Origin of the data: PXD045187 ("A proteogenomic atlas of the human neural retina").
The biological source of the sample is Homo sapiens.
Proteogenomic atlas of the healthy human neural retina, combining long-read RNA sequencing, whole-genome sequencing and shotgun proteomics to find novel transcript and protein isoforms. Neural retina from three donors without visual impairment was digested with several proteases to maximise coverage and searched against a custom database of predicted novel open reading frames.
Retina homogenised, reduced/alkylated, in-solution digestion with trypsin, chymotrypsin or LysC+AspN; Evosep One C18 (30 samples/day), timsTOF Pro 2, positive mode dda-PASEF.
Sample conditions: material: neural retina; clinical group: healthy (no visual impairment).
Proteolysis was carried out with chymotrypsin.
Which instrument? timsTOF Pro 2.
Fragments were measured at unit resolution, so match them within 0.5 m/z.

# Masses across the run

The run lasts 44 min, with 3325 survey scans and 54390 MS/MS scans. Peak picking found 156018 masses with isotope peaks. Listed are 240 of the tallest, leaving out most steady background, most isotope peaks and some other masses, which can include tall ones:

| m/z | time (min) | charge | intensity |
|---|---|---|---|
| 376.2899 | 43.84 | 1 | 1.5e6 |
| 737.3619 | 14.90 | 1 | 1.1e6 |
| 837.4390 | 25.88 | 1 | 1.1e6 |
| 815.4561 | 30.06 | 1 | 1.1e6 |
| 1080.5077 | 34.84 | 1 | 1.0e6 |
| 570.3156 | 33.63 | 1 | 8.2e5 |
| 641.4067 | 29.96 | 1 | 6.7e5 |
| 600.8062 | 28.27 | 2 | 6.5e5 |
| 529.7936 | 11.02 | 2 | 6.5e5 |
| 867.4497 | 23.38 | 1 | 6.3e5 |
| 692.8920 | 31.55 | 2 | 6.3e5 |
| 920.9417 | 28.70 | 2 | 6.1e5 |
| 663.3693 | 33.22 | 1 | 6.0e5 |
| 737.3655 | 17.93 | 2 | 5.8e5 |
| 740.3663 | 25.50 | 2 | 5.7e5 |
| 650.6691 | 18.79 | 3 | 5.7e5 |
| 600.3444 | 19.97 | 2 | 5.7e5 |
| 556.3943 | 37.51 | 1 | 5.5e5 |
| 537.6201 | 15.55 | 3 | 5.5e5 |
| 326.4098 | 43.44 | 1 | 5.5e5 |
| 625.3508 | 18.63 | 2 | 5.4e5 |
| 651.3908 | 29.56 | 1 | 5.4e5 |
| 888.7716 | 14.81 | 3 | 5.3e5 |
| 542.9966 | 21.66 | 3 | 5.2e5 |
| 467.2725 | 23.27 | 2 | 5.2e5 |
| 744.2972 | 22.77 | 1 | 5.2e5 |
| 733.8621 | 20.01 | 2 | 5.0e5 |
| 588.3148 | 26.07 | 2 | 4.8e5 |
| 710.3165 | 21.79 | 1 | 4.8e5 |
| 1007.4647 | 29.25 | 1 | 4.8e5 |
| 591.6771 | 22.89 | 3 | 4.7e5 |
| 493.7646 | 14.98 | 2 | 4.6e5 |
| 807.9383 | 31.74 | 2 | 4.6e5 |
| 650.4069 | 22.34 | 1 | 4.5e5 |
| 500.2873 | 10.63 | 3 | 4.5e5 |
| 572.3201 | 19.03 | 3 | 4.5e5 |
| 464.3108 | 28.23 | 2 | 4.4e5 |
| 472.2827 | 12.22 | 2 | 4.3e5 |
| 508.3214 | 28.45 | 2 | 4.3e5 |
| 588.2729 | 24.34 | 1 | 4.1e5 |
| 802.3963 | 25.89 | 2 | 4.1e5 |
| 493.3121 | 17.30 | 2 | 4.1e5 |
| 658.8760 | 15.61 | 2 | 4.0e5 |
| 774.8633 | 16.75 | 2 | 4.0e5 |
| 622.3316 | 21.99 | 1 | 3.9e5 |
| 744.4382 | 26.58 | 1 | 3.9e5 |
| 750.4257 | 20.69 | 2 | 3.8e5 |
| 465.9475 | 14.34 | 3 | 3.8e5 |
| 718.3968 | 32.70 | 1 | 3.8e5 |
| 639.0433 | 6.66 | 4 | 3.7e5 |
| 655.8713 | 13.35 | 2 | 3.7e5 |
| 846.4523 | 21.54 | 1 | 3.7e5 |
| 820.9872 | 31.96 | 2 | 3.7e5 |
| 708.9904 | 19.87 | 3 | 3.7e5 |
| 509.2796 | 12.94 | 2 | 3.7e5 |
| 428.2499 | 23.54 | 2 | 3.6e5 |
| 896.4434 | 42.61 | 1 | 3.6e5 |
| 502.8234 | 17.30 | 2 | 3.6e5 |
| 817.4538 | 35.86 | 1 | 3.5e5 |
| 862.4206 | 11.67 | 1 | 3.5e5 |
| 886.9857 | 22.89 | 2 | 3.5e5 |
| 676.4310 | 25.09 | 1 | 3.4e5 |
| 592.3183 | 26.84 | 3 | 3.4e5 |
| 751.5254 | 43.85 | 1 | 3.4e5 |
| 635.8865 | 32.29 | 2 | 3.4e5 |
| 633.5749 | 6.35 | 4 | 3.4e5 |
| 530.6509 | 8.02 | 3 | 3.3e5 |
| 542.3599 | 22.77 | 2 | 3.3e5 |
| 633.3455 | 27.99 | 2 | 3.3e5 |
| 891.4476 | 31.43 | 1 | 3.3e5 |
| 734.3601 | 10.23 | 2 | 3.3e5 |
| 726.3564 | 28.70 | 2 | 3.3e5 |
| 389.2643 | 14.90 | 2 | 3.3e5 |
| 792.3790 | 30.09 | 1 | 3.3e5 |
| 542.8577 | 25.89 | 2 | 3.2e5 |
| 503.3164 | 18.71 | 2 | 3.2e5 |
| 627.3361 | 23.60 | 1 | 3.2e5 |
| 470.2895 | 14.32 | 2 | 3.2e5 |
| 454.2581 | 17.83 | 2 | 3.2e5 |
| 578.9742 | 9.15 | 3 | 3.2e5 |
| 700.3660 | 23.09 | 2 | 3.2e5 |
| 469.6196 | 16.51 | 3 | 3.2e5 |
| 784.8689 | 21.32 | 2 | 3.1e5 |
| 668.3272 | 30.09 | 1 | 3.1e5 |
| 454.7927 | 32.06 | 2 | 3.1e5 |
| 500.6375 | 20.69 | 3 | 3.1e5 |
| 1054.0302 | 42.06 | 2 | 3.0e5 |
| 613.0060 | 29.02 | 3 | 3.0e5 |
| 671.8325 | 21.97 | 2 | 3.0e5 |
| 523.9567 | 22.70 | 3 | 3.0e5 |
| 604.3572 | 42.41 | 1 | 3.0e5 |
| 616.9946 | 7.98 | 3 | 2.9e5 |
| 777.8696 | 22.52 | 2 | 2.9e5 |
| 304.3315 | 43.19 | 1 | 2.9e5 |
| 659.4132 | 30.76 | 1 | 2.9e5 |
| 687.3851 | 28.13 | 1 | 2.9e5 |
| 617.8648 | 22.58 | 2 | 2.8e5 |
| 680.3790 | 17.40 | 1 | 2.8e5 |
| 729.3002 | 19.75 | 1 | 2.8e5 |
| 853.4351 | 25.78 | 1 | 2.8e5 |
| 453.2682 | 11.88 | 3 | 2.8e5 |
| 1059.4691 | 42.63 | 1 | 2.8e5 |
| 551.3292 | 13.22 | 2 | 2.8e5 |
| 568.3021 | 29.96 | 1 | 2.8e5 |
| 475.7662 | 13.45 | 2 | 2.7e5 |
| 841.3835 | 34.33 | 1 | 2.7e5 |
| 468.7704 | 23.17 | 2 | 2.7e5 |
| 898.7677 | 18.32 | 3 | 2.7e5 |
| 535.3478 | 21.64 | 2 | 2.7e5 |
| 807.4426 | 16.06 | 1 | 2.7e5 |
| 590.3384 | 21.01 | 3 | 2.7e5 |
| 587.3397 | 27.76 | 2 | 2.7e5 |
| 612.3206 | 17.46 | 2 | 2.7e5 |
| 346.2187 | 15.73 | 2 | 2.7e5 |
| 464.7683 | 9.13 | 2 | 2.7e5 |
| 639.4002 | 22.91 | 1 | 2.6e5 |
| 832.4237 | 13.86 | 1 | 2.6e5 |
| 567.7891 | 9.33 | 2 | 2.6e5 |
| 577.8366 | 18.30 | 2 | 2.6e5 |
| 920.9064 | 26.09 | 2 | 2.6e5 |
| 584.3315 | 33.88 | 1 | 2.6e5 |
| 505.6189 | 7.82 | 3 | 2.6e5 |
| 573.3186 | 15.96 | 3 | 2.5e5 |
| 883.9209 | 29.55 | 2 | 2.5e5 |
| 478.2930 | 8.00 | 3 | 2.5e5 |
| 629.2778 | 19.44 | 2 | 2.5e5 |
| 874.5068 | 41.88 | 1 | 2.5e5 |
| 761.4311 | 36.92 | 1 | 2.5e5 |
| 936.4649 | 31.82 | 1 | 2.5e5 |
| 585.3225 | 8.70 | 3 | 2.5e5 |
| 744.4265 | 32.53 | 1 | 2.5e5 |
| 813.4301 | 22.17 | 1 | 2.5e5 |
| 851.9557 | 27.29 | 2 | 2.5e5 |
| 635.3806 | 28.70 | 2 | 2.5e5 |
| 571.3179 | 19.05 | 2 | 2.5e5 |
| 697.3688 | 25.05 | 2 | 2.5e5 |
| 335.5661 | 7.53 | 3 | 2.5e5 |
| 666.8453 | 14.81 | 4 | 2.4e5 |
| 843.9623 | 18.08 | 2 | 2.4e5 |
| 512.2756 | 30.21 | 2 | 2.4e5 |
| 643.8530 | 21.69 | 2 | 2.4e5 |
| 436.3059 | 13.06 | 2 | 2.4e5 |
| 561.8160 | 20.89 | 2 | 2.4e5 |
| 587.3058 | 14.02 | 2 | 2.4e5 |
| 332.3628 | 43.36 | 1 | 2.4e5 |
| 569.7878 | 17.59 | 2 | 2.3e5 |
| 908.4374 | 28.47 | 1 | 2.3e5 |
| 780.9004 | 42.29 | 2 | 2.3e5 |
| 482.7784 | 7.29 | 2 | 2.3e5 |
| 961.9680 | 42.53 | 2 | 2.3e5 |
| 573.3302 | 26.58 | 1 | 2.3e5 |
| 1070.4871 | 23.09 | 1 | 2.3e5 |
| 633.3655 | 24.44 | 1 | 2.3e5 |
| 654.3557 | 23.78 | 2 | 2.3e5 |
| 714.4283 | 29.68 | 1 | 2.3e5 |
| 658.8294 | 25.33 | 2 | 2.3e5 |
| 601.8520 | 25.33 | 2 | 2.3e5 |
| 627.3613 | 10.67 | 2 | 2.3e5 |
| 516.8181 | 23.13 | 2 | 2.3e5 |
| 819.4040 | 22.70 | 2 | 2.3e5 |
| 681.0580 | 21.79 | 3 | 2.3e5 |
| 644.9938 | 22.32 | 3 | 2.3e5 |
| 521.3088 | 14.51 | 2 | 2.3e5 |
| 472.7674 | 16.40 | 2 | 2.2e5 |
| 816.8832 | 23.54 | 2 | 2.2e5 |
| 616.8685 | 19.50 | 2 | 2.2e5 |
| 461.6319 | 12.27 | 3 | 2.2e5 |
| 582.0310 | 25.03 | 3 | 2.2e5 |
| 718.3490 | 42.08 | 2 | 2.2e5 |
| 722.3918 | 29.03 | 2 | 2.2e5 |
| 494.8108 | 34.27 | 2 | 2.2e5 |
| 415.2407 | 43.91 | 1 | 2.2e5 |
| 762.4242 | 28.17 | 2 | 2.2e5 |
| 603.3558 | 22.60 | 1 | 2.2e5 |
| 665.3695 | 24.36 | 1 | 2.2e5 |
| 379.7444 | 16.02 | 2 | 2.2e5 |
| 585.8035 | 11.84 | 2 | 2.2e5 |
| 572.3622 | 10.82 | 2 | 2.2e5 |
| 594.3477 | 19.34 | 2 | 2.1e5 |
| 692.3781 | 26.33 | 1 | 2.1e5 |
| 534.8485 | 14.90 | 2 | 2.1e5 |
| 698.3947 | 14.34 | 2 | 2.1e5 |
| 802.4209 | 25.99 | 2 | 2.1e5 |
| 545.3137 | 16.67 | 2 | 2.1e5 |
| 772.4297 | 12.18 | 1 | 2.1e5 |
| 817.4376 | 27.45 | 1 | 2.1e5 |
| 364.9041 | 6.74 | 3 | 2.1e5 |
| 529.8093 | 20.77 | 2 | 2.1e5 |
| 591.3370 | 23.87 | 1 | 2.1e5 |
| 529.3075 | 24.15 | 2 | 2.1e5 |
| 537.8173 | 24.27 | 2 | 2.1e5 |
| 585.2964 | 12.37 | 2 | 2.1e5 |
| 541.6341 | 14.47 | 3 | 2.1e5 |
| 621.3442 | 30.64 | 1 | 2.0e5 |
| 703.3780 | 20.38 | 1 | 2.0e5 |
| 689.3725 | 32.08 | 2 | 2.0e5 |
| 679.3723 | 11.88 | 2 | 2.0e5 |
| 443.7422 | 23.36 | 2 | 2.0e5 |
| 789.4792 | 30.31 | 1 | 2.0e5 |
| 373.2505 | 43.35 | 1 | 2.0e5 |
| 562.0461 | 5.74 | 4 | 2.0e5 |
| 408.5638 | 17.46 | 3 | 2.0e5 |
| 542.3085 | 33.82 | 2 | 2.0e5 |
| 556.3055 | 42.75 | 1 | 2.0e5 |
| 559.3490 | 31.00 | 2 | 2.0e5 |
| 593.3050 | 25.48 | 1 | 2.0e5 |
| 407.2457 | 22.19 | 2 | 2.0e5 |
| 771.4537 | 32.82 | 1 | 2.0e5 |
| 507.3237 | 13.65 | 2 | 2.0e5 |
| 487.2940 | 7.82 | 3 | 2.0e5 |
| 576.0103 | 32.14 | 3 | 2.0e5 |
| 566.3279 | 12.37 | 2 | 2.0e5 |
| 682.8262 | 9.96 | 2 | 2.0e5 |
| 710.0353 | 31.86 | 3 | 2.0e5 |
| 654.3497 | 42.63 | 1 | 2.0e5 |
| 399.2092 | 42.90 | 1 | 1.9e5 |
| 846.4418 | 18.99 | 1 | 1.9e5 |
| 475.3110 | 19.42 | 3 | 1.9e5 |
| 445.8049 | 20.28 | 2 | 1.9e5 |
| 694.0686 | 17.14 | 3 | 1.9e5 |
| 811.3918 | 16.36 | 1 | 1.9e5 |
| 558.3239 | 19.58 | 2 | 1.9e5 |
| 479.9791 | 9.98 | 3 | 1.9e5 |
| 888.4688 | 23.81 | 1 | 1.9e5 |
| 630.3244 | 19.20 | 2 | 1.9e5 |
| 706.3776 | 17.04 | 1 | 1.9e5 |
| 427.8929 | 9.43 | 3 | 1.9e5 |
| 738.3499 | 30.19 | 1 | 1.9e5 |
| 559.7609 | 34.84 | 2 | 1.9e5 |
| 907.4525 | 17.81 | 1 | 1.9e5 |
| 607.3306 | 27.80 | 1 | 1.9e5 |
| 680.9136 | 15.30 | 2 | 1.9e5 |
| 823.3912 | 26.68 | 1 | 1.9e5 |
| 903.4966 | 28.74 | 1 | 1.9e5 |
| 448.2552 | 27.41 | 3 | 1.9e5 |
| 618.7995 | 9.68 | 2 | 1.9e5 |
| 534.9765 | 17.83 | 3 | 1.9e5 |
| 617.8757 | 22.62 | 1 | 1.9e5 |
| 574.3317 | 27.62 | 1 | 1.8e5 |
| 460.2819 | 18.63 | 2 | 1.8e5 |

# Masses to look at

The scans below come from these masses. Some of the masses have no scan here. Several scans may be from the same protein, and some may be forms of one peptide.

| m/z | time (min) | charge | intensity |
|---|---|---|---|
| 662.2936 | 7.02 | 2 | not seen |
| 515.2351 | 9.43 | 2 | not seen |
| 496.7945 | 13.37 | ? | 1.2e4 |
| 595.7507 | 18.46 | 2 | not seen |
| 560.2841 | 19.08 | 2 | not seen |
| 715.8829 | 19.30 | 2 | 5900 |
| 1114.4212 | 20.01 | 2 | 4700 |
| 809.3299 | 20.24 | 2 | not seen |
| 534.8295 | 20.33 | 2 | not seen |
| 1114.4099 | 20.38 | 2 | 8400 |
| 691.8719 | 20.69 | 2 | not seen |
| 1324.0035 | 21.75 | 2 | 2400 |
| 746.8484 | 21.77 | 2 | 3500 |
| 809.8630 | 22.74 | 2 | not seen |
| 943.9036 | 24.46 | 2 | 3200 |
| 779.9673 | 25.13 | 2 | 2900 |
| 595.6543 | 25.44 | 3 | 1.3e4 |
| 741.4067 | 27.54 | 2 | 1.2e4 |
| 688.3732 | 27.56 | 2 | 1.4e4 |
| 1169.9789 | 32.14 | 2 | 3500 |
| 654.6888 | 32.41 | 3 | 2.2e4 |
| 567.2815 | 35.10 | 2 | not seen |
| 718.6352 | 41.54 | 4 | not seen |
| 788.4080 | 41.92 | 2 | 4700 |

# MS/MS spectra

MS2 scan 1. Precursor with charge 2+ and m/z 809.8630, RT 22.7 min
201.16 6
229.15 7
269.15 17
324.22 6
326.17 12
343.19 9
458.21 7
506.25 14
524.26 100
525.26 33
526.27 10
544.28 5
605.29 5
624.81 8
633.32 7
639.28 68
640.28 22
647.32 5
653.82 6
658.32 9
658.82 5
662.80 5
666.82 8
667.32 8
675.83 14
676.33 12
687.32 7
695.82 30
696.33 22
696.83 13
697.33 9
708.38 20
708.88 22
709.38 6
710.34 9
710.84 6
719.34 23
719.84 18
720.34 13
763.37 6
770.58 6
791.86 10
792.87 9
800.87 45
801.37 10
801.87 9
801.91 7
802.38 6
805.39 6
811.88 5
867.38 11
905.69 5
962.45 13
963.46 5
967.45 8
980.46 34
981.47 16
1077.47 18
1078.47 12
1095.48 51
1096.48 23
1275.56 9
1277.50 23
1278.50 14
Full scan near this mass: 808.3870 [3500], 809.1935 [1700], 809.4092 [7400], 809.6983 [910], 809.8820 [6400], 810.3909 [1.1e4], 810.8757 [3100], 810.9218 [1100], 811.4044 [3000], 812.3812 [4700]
Annotation:
201.16  a2
229.15  b2
269.15  y2
324.22  b3-H2O
326.17  y3
506.25  y5-H2O
524.26  y5
525.26  y5 M+1
544.28  b5
639.28  y6
640.28  y6 M+1
647.32  b12 2+
675.83  b13 2+
695.82  y13 2+
719.34  b14 2+
800.87  prec-H2O 2+
867.38  b8
962.45  b9-H2O
980.46  b9
981.47  b9 M+1
1077.47  b10-H2O
1078.47  b10-H2O M+1
1095.48  b10
1096.48  b10 M+1
1275.56  b12-H2O
1277.50  y12
1278.50  y12 M+1
Best hit: EVISDEHGIDPTGSY (near certain)

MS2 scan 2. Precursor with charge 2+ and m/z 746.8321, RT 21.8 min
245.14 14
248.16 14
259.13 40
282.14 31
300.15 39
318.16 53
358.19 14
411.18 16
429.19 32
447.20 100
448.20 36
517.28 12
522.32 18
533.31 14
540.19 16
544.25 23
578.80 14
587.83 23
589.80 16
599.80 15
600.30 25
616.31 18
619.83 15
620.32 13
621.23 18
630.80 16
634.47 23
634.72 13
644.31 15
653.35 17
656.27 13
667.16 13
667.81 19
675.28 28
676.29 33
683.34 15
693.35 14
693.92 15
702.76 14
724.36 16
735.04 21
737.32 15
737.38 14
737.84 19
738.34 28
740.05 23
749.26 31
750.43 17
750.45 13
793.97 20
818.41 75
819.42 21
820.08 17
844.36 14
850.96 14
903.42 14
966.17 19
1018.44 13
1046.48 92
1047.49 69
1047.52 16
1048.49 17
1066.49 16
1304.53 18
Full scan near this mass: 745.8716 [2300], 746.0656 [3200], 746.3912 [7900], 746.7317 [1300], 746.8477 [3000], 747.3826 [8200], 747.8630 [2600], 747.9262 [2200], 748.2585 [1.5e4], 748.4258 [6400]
Annotation:
300.15  b3-H2O
318.16  b3
429.19  b4-H2O
447.20  b4
448.20  b4 M+1
544.25  b5
620.32  y5
675.28  b6
737.84  prec-H2O 2+
818.41  y7
819.42  y7 M+1
1046.48  y9
1047.49  y9 M+1
1304.53  y11
Best hit: STEEPMPTKETGW (near certain)

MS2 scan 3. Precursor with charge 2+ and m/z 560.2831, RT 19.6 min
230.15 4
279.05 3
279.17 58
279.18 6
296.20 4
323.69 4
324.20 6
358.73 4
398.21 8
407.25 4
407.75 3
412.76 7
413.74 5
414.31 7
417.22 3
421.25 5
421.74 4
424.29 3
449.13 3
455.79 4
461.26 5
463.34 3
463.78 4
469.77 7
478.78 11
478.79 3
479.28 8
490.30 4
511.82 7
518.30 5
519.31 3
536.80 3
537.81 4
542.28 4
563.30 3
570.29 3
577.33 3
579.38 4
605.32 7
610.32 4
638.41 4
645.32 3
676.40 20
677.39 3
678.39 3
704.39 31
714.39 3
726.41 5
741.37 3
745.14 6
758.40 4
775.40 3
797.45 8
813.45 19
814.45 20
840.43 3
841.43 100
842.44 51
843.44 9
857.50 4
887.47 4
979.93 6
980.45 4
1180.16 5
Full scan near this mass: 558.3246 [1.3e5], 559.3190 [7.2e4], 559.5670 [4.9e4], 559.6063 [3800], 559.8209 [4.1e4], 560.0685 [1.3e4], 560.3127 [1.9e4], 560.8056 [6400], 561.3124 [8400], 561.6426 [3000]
Annotation:
279.17  y2
398.21  y3-H2O
490.30  a4
518.30  b4
577.33  a5
605.32  b5
676.40  a6
704.39  b6
741.37  y6-NH3
758.40  y6
813.45  a7
840.43  y7-NH3
841.43  b7
842.44  b7 M+1
857.50  y7
Best hit: DFVRSVHPY (near certain)

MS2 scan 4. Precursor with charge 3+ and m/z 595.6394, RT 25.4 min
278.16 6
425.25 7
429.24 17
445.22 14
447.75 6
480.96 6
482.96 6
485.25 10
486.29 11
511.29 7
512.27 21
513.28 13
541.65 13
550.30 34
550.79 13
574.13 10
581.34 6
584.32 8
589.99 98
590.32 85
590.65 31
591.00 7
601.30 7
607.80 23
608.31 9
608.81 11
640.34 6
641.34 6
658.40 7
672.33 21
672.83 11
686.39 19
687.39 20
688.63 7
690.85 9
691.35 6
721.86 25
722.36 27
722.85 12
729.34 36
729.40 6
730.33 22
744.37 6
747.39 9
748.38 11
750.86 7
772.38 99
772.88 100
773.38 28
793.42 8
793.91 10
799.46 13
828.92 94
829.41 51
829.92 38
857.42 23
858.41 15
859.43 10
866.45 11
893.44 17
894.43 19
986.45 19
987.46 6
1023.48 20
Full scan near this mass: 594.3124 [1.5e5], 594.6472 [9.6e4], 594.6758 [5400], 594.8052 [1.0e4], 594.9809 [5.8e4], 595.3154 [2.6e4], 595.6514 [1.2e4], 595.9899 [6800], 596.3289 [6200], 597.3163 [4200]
Annotation:
425.25  b4-NH3
429.24  y6 2+
550.30  y8 2+
584.32  b10-H2O 2+
589.99  prec-H2O 3+
607.80  y9 2+
658.40  a6
672.33  y10 2+
686.39  b6
721.86  y11 2+
729.34  y5
772.38  y12 2+
793.42  b13-H2O 2+
799.46  b7
828.92  y13 2+
857.42  y6
858.41  y6 M+1
986.45  y7
987.46  y7 M+1
Best hit: KLTVEDLEKERDFY (near certain)

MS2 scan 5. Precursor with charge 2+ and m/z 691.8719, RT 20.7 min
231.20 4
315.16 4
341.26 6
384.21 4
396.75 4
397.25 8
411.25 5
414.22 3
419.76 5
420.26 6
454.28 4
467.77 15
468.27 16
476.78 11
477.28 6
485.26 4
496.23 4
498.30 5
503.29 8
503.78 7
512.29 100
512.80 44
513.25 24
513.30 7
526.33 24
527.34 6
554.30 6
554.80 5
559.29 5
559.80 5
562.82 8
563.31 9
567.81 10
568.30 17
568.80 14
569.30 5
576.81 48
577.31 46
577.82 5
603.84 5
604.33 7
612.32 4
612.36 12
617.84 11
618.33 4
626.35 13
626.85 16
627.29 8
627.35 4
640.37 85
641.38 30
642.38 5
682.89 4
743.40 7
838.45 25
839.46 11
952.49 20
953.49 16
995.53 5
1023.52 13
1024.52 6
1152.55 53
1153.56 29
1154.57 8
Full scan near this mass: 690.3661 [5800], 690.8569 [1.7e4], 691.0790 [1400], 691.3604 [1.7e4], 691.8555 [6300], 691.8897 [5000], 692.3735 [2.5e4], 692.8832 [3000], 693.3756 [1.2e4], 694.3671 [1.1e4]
Annotation:
231.20  y2
341.26  b3
414.22  y4-NH3
476.78  b9 2+
498.30  a5
512.29  b10 2+
526.33  b5
576.81  b11 2+
612.36  a6
626.35  b12 2+
640.37  b6
641.38  b6 M+1
682.89  prec-H2O 2+
743.40  y7
838.45  b8
952.49  b9
995.53  a10
1023.52  b10
1152.55  b11
1153.56  b11 M+1
Best hit: RALGQNPTNAEVL (near certain)

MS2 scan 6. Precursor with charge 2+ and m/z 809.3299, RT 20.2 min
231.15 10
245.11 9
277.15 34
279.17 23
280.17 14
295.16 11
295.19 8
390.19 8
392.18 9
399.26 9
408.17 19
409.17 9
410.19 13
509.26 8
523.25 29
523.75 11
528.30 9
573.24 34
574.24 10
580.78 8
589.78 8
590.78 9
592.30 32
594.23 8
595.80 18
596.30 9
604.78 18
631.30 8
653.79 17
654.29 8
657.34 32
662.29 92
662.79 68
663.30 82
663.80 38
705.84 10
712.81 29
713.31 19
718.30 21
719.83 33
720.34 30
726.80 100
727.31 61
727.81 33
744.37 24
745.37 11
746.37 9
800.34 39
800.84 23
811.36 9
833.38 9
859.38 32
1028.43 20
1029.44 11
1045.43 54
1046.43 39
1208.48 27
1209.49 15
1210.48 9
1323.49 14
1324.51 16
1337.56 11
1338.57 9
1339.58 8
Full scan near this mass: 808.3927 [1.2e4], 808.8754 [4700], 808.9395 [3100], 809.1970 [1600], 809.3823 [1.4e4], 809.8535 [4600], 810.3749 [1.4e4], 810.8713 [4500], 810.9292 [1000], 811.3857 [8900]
Annotation:
277.15  y2-H2O
295.16  y2
392.18  y3-H2O
399.26  b3
410.19  y3
523.25  b9 2+
528.30  b4
573.24  y4
574.24  y4 M+1
604.78  b10 2+
657.34  b5
662.29  b11 2+
726.80  b12 2+
744.37  b6
745.37  b6 M+1
800.34  prec-H2O 2+
859.38  b7
1028.43  b9-NH3
1029.44  b9-NH3 M+1
1045.43  b9
1046.43  b9 M+1
1208.48  b10
1209.49  b10 M+1
1323.49  b11
Best hit: IEREESDGEYDEF (near certain)

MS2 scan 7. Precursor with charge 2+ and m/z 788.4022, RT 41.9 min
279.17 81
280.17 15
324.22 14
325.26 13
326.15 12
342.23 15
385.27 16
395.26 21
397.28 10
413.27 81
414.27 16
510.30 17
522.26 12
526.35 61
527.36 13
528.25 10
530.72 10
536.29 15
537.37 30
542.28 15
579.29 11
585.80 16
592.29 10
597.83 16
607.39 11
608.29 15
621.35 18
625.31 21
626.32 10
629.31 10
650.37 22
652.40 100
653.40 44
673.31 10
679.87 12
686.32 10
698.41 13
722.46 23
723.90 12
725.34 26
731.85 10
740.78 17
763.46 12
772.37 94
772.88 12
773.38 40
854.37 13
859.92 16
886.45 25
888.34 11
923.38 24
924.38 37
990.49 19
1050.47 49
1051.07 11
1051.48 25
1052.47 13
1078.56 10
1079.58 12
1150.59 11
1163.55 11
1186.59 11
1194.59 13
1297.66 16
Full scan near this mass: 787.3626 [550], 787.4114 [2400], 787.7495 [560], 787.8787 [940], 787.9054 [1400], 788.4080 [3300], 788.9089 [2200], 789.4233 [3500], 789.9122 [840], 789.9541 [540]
Annotation:
279.17  y2
324.22  b3-H2O
342.23  b3
385.27  a4
395.26  b4-H2O
413.27  b4
414.27  b4 M+1
522.26  y4-H2O
526.35  b5
527.36  b5 M+1
579.29  y5-H2O
722.46  b7
725.34  y6
854.37  y7
1050.47  y9
1150.59  b11
1163.55  y10
1297.66  b12
Best hit: EVIALPVEQGNFPY (near certain)

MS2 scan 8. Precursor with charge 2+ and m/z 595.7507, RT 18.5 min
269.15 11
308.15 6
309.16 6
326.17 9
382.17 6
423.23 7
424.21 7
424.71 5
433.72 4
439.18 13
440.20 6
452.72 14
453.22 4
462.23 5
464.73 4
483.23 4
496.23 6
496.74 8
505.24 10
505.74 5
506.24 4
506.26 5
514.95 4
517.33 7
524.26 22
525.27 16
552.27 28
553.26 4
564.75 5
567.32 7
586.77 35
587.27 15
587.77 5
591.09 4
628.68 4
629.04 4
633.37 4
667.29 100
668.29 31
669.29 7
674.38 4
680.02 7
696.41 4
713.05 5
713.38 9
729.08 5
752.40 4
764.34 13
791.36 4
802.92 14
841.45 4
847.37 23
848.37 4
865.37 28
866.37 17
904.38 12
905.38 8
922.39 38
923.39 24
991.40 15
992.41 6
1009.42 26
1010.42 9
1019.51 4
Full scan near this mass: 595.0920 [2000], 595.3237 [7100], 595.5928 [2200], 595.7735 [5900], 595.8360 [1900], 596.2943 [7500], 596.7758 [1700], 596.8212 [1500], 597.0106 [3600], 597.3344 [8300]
Against scan 1, this peptide measures about 428.22 Da lighter. The peaks in common include that scan's y2, y3 and y5. Shifted by that mass, divided by the ion's charge: that scan's b8 to 439.18 (b4 here), b9 to 552.27 (b5 here), b10 to 667.29 (b6 here), b14 2+ to 505.24 (b10 2+ here).
Annotation:
269.15  y2
308.15  y3-H2O
326.17  y3
382.17  b3
439.18  b4
505.24  b10 2+
524.26  y5
552.27  b5
553.26  b5 M+1
586.77  prec-H2O 2+
667.29  b6
668.29  b6 M+1
752.40  y7
764.34  b7
791.36  y8-H2O
847.37  b8-H2O
848.37  b8-H2O M+1
865.37  b8
866.37  b8 M+1
904.38  b9-H2O
905.38  b9-H2O M+1
922.39  b9
923.39  b9 M+1
991.40  b10-H2O
992.41  b10-H2O M+1
1009.42  b10
1010.42  b10 M+1
Best hit: DEHGIDPTGSY (near certain)

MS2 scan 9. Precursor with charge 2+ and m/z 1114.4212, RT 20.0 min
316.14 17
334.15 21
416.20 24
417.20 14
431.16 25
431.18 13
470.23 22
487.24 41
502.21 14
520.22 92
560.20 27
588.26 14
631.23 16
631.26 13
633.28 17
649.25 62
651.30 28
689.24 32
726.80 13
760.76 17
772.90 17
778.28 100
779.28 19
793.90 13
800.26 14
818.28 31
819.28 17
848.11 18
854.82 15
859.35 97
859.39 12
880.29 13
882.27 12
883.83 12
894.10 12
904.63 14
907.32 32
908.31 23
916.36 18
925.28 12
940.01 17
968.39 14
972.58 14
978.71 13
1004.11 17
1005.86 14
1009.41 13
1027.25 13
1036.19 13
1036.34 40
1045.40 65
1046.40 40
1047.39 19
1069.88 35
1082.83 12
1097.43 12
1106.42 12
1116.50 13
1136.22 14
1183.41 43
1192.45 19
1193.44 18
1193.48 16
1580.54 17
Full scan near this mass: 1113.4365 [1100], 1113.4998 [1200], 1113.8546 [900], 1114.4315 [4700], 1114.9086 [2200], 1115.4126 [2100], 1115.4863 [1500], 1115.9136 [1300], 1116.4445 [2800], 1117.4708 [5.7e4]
Annotation:
316.14  y3-H2O
334.15  y3
416.20  b4
470.23  b5-NH3
487.24  b5
502.21  y5-H2O
520.22  y5
631.23  y6-H2O
649.25  y6
778.28  y7
779.28  y7 M+1
859.35  b8
907.32  y8
908.31  y8 M+1
916.36  b9
1036.34  y9
1045.40  b10
1046.40  b10 M+1
1183.41  y10
1192.45  b11
Best hit: QDATADEQGEFEEEEGEDEA (very likely)

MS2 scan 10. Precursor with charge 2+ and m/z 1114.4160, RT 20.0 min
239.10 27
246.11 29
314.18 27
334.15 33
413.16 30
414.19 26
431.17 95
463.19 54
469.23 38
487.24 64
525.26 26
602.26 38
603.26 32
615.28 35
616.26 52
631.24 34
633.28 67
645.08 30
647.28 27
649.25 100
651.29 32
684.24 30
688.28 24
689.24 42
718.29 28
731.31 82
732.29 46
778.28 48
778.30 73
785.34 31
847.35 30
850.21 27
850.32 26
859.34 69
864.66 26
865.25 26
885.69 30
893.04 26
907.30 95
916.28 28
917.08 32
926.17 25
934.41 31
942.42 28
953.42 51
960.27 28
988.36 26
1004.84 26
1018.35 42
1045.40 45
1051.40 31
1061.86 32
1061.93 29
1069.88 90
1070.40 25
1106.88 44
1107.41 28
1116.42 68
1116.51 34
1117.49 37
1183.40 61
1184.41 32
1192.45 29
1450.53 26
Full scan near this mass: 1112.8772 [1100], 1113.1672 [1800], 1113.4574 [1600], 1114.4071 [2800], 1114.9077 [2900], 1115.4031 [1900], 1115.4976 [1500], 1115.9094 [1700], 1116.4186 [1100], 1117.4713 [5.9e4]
The same precursor as scan 9 and at about the same time. Recurring here: that scan's b9, b10, b11, y3, y6, y7, y8 and y10.
Annotation:
334.15  y3
463.19  y4
469.23  b5-H2O
487.24  b5
602.26  b6
649.25  y6
731.31  b7
732.29  b7 M+1
778.30  y7
859.34  b8
907.30  y8
916.28  b9
1045.40  b10
1183.40  y10
1184.41  y10 M+1
1192.45  b11
1450.53  b13
Best hit: QDATADEQGEFEEEEGEDEA (very likely)

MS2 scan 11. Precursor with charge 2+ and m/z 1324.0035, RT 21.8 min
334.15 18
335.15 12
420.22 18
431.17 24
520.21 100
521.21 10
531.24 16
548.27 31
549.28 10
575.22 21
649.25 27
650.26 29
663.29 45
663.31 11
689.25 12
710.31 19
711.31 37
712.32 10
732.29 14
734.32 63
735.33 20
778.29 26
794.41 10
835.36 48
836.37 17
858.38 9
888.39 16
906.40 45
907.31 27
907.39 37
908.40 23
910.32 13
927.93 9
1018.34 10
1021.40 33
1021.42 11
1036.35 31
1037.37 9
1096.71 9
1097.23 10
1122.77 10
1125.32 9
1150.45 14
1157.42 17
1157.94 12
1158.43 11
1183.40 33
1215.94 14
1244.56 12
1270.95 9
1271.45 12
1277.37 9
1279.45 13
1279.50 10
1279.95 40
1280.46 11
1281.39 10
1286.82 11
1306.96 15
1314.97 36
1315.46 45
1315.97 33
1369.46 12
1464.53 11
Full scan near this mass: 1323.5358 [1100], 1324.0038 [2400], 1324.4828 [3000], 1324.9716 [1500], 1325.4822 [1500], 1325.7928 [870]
Relative to scan 9, this peptide measures about 419.16 Da heavier. Recurring here: scan 9's y3, y5, y6, y7, y8, y9 and y10. Moved by the same mass: that scan's b4 to 835.36 (b7 here), b5 to 906.40 (b8 here), b10 to 1464.53 (b13 here).
Annotation:
334.15  y3
420.22  b3
520.21  y5
521.21  y5 M+1
531.24  b4-NH3
548.27  b4
549.28  b4 M+1
649.25  y6
663.29  b5
734.32  b6
735.33  b6 M+1
778.29  y7
835.36  b7
836.37  b7 M+1
888.39  b8-H2O
906.40  b8
907.31  y8
1018.34  y9-H2O
1021.40  b9
1036.35  y9
1037.37  y9 M+1
1150.45  b10
1183.40  y10
1315.46  prec-H2O 2+
1369.46  y12
1464.53  b13
Best hit: QQYQDATADEQGEFEEEEGEDEA (near certain)

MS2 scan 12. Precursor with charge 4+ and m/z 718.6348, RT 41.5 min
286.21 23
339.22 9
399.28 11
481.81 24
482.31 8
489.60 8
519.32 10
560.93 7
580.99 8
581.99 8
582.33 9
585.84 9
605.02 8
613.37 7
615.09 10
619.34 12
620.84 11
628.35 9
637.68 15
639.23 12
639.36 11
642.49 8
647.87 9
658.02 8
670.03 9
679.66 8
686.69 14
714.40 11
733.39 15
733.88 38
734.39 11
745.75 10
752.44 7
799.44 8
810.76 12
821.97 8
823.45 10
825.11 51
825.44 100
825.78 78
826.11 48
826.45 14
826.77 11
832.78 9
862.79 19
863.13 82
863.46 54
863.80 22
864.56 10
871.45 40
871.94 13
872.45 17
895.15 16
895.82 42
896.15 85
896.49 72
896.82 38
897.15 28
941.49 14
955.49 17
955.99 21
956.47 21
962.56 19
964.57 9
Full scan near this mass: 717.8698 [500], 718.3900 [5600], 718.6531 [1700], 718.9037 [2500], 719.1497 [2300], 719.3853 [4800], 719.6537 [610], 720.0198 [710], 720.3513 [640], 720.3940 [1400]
Annotation: nothing assigned
Best hit: unassigned

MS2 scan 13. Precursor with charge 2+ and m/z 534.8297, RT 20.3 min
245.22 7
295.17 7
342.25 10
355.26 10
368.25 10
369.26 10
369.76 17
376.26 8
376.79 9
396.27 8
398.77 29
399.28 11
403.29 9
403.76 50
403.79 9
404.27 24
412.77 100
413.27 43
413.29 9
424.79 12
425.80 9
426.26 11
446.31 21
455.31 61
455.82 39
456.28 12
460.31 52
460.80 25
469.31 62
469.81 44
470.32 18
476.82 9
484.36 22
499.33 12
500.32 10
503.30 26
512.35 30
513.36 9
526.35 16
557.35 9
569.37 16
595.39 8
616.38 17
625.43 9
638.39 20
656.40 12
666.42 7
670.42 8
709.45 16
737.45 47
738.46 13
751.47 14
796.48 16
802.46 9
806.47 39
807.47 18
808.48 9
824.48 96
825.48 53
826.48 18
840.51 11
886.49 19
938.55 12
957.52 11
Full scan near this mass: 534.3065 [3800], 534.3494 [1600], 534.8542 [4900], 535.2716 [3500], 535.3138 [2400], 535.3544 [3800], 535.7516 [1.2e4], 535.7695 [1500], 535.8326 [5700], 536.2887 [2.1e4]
Annotation:
245.22  y2
342.25  b3
396.27  b4-NH3
403.29  y4
412.77  b9 2+
413.27  b4
469.31  b10 2+
484.36  a5
500.32  y5
512.35  b5
513.36  b5 M+1
557.35  y6
569.37  b6
638.39  y7-H2O or a7
656.40  y7
666.42  b7
709.45  y8-H2O or a8
737.45  b8
738.46  b8 M+1
806.47  b9-H2O
824.48  b9
825.48  b9 M+1
Best hit: RGKAVGPASIL (near certain)

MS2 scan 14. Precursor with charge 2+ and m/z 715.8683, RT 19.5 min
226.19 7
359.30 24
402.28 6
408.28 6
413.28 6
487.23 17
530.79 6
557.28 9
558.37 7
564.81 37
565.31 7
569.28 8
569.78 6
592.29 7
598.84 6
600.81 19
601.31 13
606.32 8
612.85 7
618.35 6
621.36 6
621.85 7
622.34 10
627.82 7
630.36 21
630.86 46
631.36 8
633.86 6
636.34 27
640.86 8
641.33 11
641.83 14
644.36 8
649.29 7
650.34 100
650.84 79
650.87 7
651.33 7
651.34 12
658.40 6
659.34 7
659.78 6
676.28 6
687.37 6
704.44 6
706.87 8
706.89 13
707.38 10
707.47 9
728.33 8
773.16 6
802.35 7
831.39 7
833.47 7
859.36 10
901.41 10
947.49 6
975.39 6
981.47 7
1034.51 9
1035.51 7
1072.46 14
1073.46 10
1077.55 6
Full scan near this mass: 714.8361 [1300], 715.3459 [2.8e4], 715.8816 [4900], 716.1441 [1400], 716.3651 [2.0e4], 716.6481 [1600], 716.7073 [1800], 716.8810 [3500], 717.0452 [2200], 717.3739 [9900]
Annotation:
359.30  y3
487.23  b9 2+
600.81  b11 2+
630.36  y11 2+
650.34  b12 2+
687.37  y12 2+
706.89  prec-H2O 2+
728.33  b7
831.39  a8
859.36  b8
947.49  y8
1034.51  y9
1035.51  y9 M+1
1072.46  b10
1073.46  b10 M+1
Best hit: GNPKSDEMNVKVL (near certain)

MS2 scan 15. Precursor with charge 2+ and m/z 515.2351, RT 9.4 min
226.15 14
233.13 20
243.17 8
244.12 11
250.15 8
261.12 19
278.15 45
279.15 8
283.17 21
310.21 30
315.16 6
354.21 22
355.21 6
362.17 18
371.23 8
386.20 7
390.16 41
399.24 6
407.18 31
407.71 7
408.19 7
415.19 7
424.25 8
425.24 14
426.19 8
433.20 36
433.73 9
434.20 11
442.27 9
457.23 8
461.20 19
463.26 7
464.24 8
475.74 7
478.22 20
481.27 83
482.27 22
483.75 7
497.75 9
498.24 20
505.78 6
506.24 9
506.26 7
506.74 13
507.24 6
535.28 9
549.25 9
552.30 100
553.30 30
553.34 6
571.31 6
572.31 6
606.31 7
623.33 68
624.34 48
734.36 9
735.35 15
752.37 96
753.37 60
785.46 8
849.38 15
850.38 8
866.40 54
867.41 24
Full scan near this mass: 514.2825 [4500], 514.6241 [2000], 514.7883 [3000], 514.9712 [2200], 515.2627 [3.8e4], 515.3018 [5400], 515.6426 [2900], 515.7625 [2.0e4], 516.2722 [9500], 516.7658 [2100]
Annotation:
250.15  a2
261.12  b2-NH3
278.15  b2
310.21  y2
390.16  b3-NH3
407.18  b3
424.25  y3
433.73  y8 2+
461.20  b4-NH3
463.26  y4-H2O
464.24  y4-NH3
478.22  b4
481.27  y4
482.27  y4 M+1
506.24  prec-H2O 2+
535.28  y5-NH3
549.25  b5
552.30  y5
553.30  y5 M+1
623.33  y6
734.36  y7-H2O
735.35  y7-NH3
752.37  y7
753.37  y7 M+1
849.38  y8-NH3
850.38  y8-NH3 M+1
866.40  y8
867.41  y8 M+1
Best hit: YNEAAGNKY (near certain)

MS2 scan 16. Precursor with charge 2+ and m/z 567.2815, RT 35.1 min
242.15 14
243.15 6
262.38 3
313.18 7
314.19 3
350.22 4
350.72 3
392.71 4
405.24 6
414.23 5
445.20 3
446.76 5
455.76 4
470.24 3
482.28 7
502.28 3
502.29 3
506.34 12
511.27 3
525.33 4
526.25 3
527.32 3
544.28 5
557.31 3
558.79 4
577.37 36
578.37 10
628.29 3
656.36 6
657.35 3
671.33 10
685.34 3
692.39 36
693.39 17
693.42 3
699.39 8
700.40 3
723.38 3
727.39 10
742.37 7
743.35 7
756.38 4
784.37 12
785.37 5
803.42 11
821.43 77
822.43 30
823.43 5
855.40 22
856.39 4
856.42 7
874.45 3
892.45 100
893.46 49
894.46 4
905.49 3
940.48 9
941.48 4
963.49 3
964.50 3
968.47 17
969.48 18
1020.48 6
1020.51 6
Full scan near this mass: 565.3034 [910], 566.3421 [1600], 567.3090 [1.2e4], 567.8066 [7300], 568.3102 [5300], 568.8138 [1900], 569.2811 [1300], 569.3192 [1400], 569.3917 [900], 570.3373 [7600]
Annotation:
242.15  b3
313.18  b4
350.22  y3
414.23  a5
446.76  y8 2+
482.28  y9 2+
506.34  y4
557.31  b6
577.37  y5
578.37  y5 M+1
628.29  b7
692.39  y6
693.39  y6 M+1
756.38  a8
784.37  b8
785.37  b8 M+1
803.42  y7-H2O
821.43  y7
822.43  y7 M+1
855.40  b9
856.39  b9 M+1
874.45  y8-H2O
892.45  y8
893.46  y8 M+1
940.48  a10
963.49  y9
968.47  b10
1020.51  y10
Best hit: (ac)-AGAAEDARALF (near certain)

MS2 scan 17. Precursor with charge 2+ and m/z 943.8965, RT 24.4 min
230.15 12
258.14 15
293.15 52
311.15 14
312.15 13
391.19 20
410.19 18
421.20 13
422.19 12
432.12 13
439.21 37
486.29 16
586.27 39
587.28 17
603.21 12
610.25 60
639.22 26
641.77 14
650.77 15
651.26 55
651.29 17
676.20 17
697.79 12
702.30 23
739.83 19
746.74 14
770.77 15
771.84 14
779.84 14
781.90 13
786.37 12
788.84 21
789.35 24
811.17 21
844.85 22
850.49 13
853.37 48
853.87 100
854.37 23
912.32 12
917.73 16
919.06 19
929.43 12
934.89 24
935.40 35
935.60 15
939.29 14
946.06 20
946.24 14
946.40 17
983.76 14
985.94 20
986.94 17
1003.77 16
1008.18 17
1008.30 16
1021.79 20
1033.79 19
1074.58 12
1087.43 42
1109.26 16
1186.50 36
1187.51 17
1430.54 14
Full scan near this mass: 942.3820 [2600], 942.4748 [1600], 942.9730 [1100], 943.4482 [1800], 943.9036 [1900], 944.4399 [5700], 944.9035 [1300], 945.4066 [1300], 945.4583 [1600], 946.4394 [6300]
Annotation:
230.15  a2
258.14  b2
311.15  y2
439.21  y3
486.29  b4
586.27  y4
651.26  b12 2+
786.37  b7
788.84  b14 2+
853.37  b15 2+
912.32  y7-NH3
929.43  y7
934.89  prec-H2O 2+
1087.43  b10
1186.50  b11
1187.51  b11 M+1
1430.54  b13-H2O
Best hit: KELDENGDGEVDFQEY (near certain)

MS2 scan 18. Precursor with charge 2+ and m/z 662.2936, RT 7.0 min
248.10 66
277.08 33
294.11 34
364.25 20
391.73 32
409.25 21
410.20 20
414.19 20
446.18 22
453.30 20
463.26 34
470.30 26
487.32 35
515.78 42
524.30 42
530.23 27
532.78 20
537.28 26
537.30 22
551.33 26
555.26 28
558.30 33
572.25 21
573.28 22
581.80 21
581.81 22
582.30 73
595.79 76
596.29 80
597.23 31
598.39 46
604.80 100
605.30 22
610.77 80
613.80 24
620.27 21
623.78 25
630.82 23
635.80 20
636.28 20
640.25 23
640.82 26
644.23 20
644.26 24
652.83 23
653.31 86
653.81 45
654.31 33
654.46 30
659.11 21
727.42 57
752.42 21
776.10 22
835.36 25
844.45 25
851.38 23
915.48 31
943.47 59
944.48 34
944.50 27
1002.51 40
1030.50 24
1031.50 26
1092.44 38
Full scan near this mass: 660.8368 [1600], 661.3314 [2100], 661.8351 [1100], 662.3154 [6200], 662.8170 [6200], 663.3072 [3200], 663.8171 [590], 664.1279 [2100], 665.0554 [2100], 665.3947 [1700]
Annotation:
294.11  y2
453.30  b4-NH3
470.30  b4
515.78  b9 2+
555.26  y9 2+
595.79  b10 2+ or y10-H2O 2+
597.23  y5
598.39  b5
604.80  y10 2+
653.31  prec-H2O 2+
727.42  b6
943.47  b8
944.48  b8 M+1
1030.50  b9
Best hit: DVVRKESESC(cam)D (near certain)

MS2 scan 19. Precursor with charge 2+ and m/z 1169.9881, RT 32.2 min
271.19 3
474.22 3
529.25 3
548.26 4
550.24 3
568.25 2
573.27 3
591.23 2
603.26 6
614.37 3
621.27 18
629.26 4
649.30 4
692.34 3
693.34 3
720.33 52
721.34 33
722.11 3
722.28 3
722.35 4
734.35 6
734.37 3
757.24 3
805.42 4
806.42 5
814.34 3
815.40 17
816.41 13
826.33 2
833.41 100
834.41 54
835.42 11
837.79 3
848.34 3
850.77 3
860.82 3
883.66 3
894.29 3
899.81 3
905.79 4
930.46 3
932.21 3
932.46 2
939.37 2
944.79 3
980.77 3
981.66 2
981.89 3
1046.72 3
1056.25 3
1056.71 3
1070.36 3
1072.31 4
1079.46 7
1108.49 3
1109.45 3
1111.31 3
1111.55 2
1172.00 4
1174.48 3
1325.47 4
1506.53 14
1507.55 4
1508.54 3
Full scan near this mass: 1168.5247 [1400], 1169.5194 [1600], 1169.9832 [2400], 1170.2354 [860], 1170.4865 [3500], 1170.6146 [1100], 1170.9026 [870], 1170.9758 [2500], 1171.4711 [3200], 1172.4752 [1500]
Annotation:
474.22  b5
550.24  y4-H2O
568.25  y4
603.26  b6-H2O
621.27  b6
692.34  a7
720.33  b7
805.42  a8
815.40  b8-H2O
826.33  y6
833.41  b8
834.41  b8 M+1
930.46  b9
1108.49  y9
1174.48  b11
1506.53  y13
1507.55  y13 M+1
Best hit: ATDEGFVIPDEGGPQEEQEEY (very likely)

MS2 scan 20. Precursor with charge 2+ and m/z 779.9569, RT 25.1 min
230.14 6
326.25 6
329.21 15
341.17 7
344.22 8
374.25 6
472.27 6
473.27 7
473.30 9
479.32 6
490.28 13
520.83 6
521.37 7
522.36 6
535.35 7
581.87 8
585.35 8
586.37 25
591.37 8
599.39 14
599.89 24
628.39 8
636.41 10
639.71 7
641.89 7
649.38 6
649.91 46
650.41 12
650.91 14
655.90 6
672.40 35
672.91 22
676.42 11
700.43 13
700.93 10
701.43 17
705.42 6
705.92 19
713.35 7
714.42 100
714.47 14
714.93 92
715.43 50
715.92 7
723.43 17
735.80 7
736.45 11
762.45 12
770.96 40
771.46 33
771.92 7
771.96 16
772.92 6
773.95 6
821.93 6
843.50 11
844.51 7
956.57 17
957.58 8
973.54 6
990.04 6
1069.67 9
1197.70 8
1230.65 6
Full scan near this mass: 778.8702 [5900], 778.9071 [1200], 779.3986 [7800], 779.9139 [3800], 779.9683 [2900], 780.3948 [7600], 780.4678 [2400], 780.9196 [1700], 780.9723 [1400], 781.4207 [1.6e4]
Annotation:
326.25  b3-H2O
344.22  b3
472.27  y4-H2O
473.30  b4
490.28  y4
585.35  y5-H2O
586.37  b5
599.39  b10 2+ or y10-H2O 2+
649.91  b11 2+
672.40  y11 2+
714.42  b6
736.45  y12 2+
770.96  prec-H2O 2+
843.50  b7
844.51  b7 M+1
956.57  b8
957.58  b8 M+1
973.54  y8
1069.67  b9
1197.70  b10
Best hit: SKKELKELLQTEL (near certain)

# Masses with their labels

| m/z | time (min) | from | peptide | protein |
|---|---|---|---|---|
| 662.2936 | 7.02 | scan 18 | DVVRKESESC(cam)D | TUBB2A (or a close relative) |
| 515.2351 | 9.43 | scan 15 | YNEAAGNKY | TUBB2A |
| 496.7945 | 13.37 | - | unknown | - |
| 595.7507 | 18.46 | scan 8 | DEHGIDPTGSY | TUBB2A (or a close relative) |
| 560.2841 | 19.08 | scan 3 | DFVRSVHPY | CUTA |
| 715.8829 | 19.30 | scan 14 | GNPKSDEMNVKVL | MYL6 |
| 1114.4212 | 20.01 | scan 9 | QDATADEQGEFEEEEGEDEA | TUBB2A (or a close relative) |
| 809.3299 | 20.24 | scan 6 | IEREESDGEYDEF | ZRANB2 |
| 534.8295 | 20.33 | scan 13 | RGKAVGPASIL | ZRANB2 |
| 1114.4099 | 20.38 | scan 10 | QDATADEQGEFEEEEGEDEA | TUBB2A (or a close relative) |
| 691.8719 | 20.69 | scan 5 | RALGQNPTNAEVL | MYL6 (or a close relative) |
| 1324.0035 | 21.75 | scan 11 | QQYQDATADEQGEFEEEEGEDEA | TUBB2A (or a close relative) |
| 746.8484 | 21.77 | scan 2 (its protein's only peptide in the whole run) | STEEPMPTKETGW | PPP6R3 (rests on one peptide) |
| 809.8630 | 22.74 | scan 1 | EVISDEHGIDPTGSY | TUBB2A (or a close relative) |
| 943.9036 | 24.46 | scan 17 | KELDENGDGEVDFQEY | S100A1 |
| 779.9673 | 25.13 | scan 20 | SKKELKELLQTEL | S100A1 |
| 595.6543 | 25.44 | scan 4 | KLTVEDLEKERDFY | MAPRE1 |
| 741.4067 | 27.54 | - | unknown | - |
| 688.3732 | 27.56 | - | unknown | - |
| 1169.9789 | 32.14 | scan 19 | ATDEGFVIPDEGGPQEEQEEY | MAPRE1 |
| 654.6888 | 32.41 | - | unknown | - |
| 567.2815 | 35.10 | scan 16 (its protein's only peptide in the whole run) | (ac)-AGAAEDARALF | TSR2 (rests on one peptide) |
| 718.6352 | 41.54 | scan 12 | unknown | - |
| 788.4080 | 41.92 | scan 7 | EVIALPVEQGNFPY | CUTA |

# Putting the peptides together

- Scans 1, 8, 9, 10, 11, 15 and 18: 6 peptides of Tubulin beta-2A chain (TUBB2A, Q13885). These scans cover residues 22-36, 51-59, 118-128 and 423-445 of its 445 residues. 5 of the peptides could also come from a close relative.
- Scans 3 and 7: 2 peptides of Protein CutA (CUTA, O60888). These scans cover residues 135-143 and 147-160 of its 179 residues.
- Scans 4 and 19: 2 peptides of Microtubule-associated protein RP/EB family member 1 (MAPRE1, Q15691). These scans cover residues 204-217 and 248-268 of its 268 residues.
- Scans 5 and 14: 2 peptides of Myosin light polypeptide 6 (MYL6, P60660). These scans cover residues 37-49 and 53-65 of its 151 residues. 1 of the peptides could also come from a close relative.
- Scans 6 and 13: 2 peptides of Zinc finger Ran-binding domain-containing protein 2 (ZRANB2, O95218). These scans cover residues 115-127 and 135-145 of its 330 residues.
- Scans 17 and 20: 2 peptides of Protein S100-A1 (S100A1, P23297). These scans cover residues 30-42 and 60-75 of its 94 residues.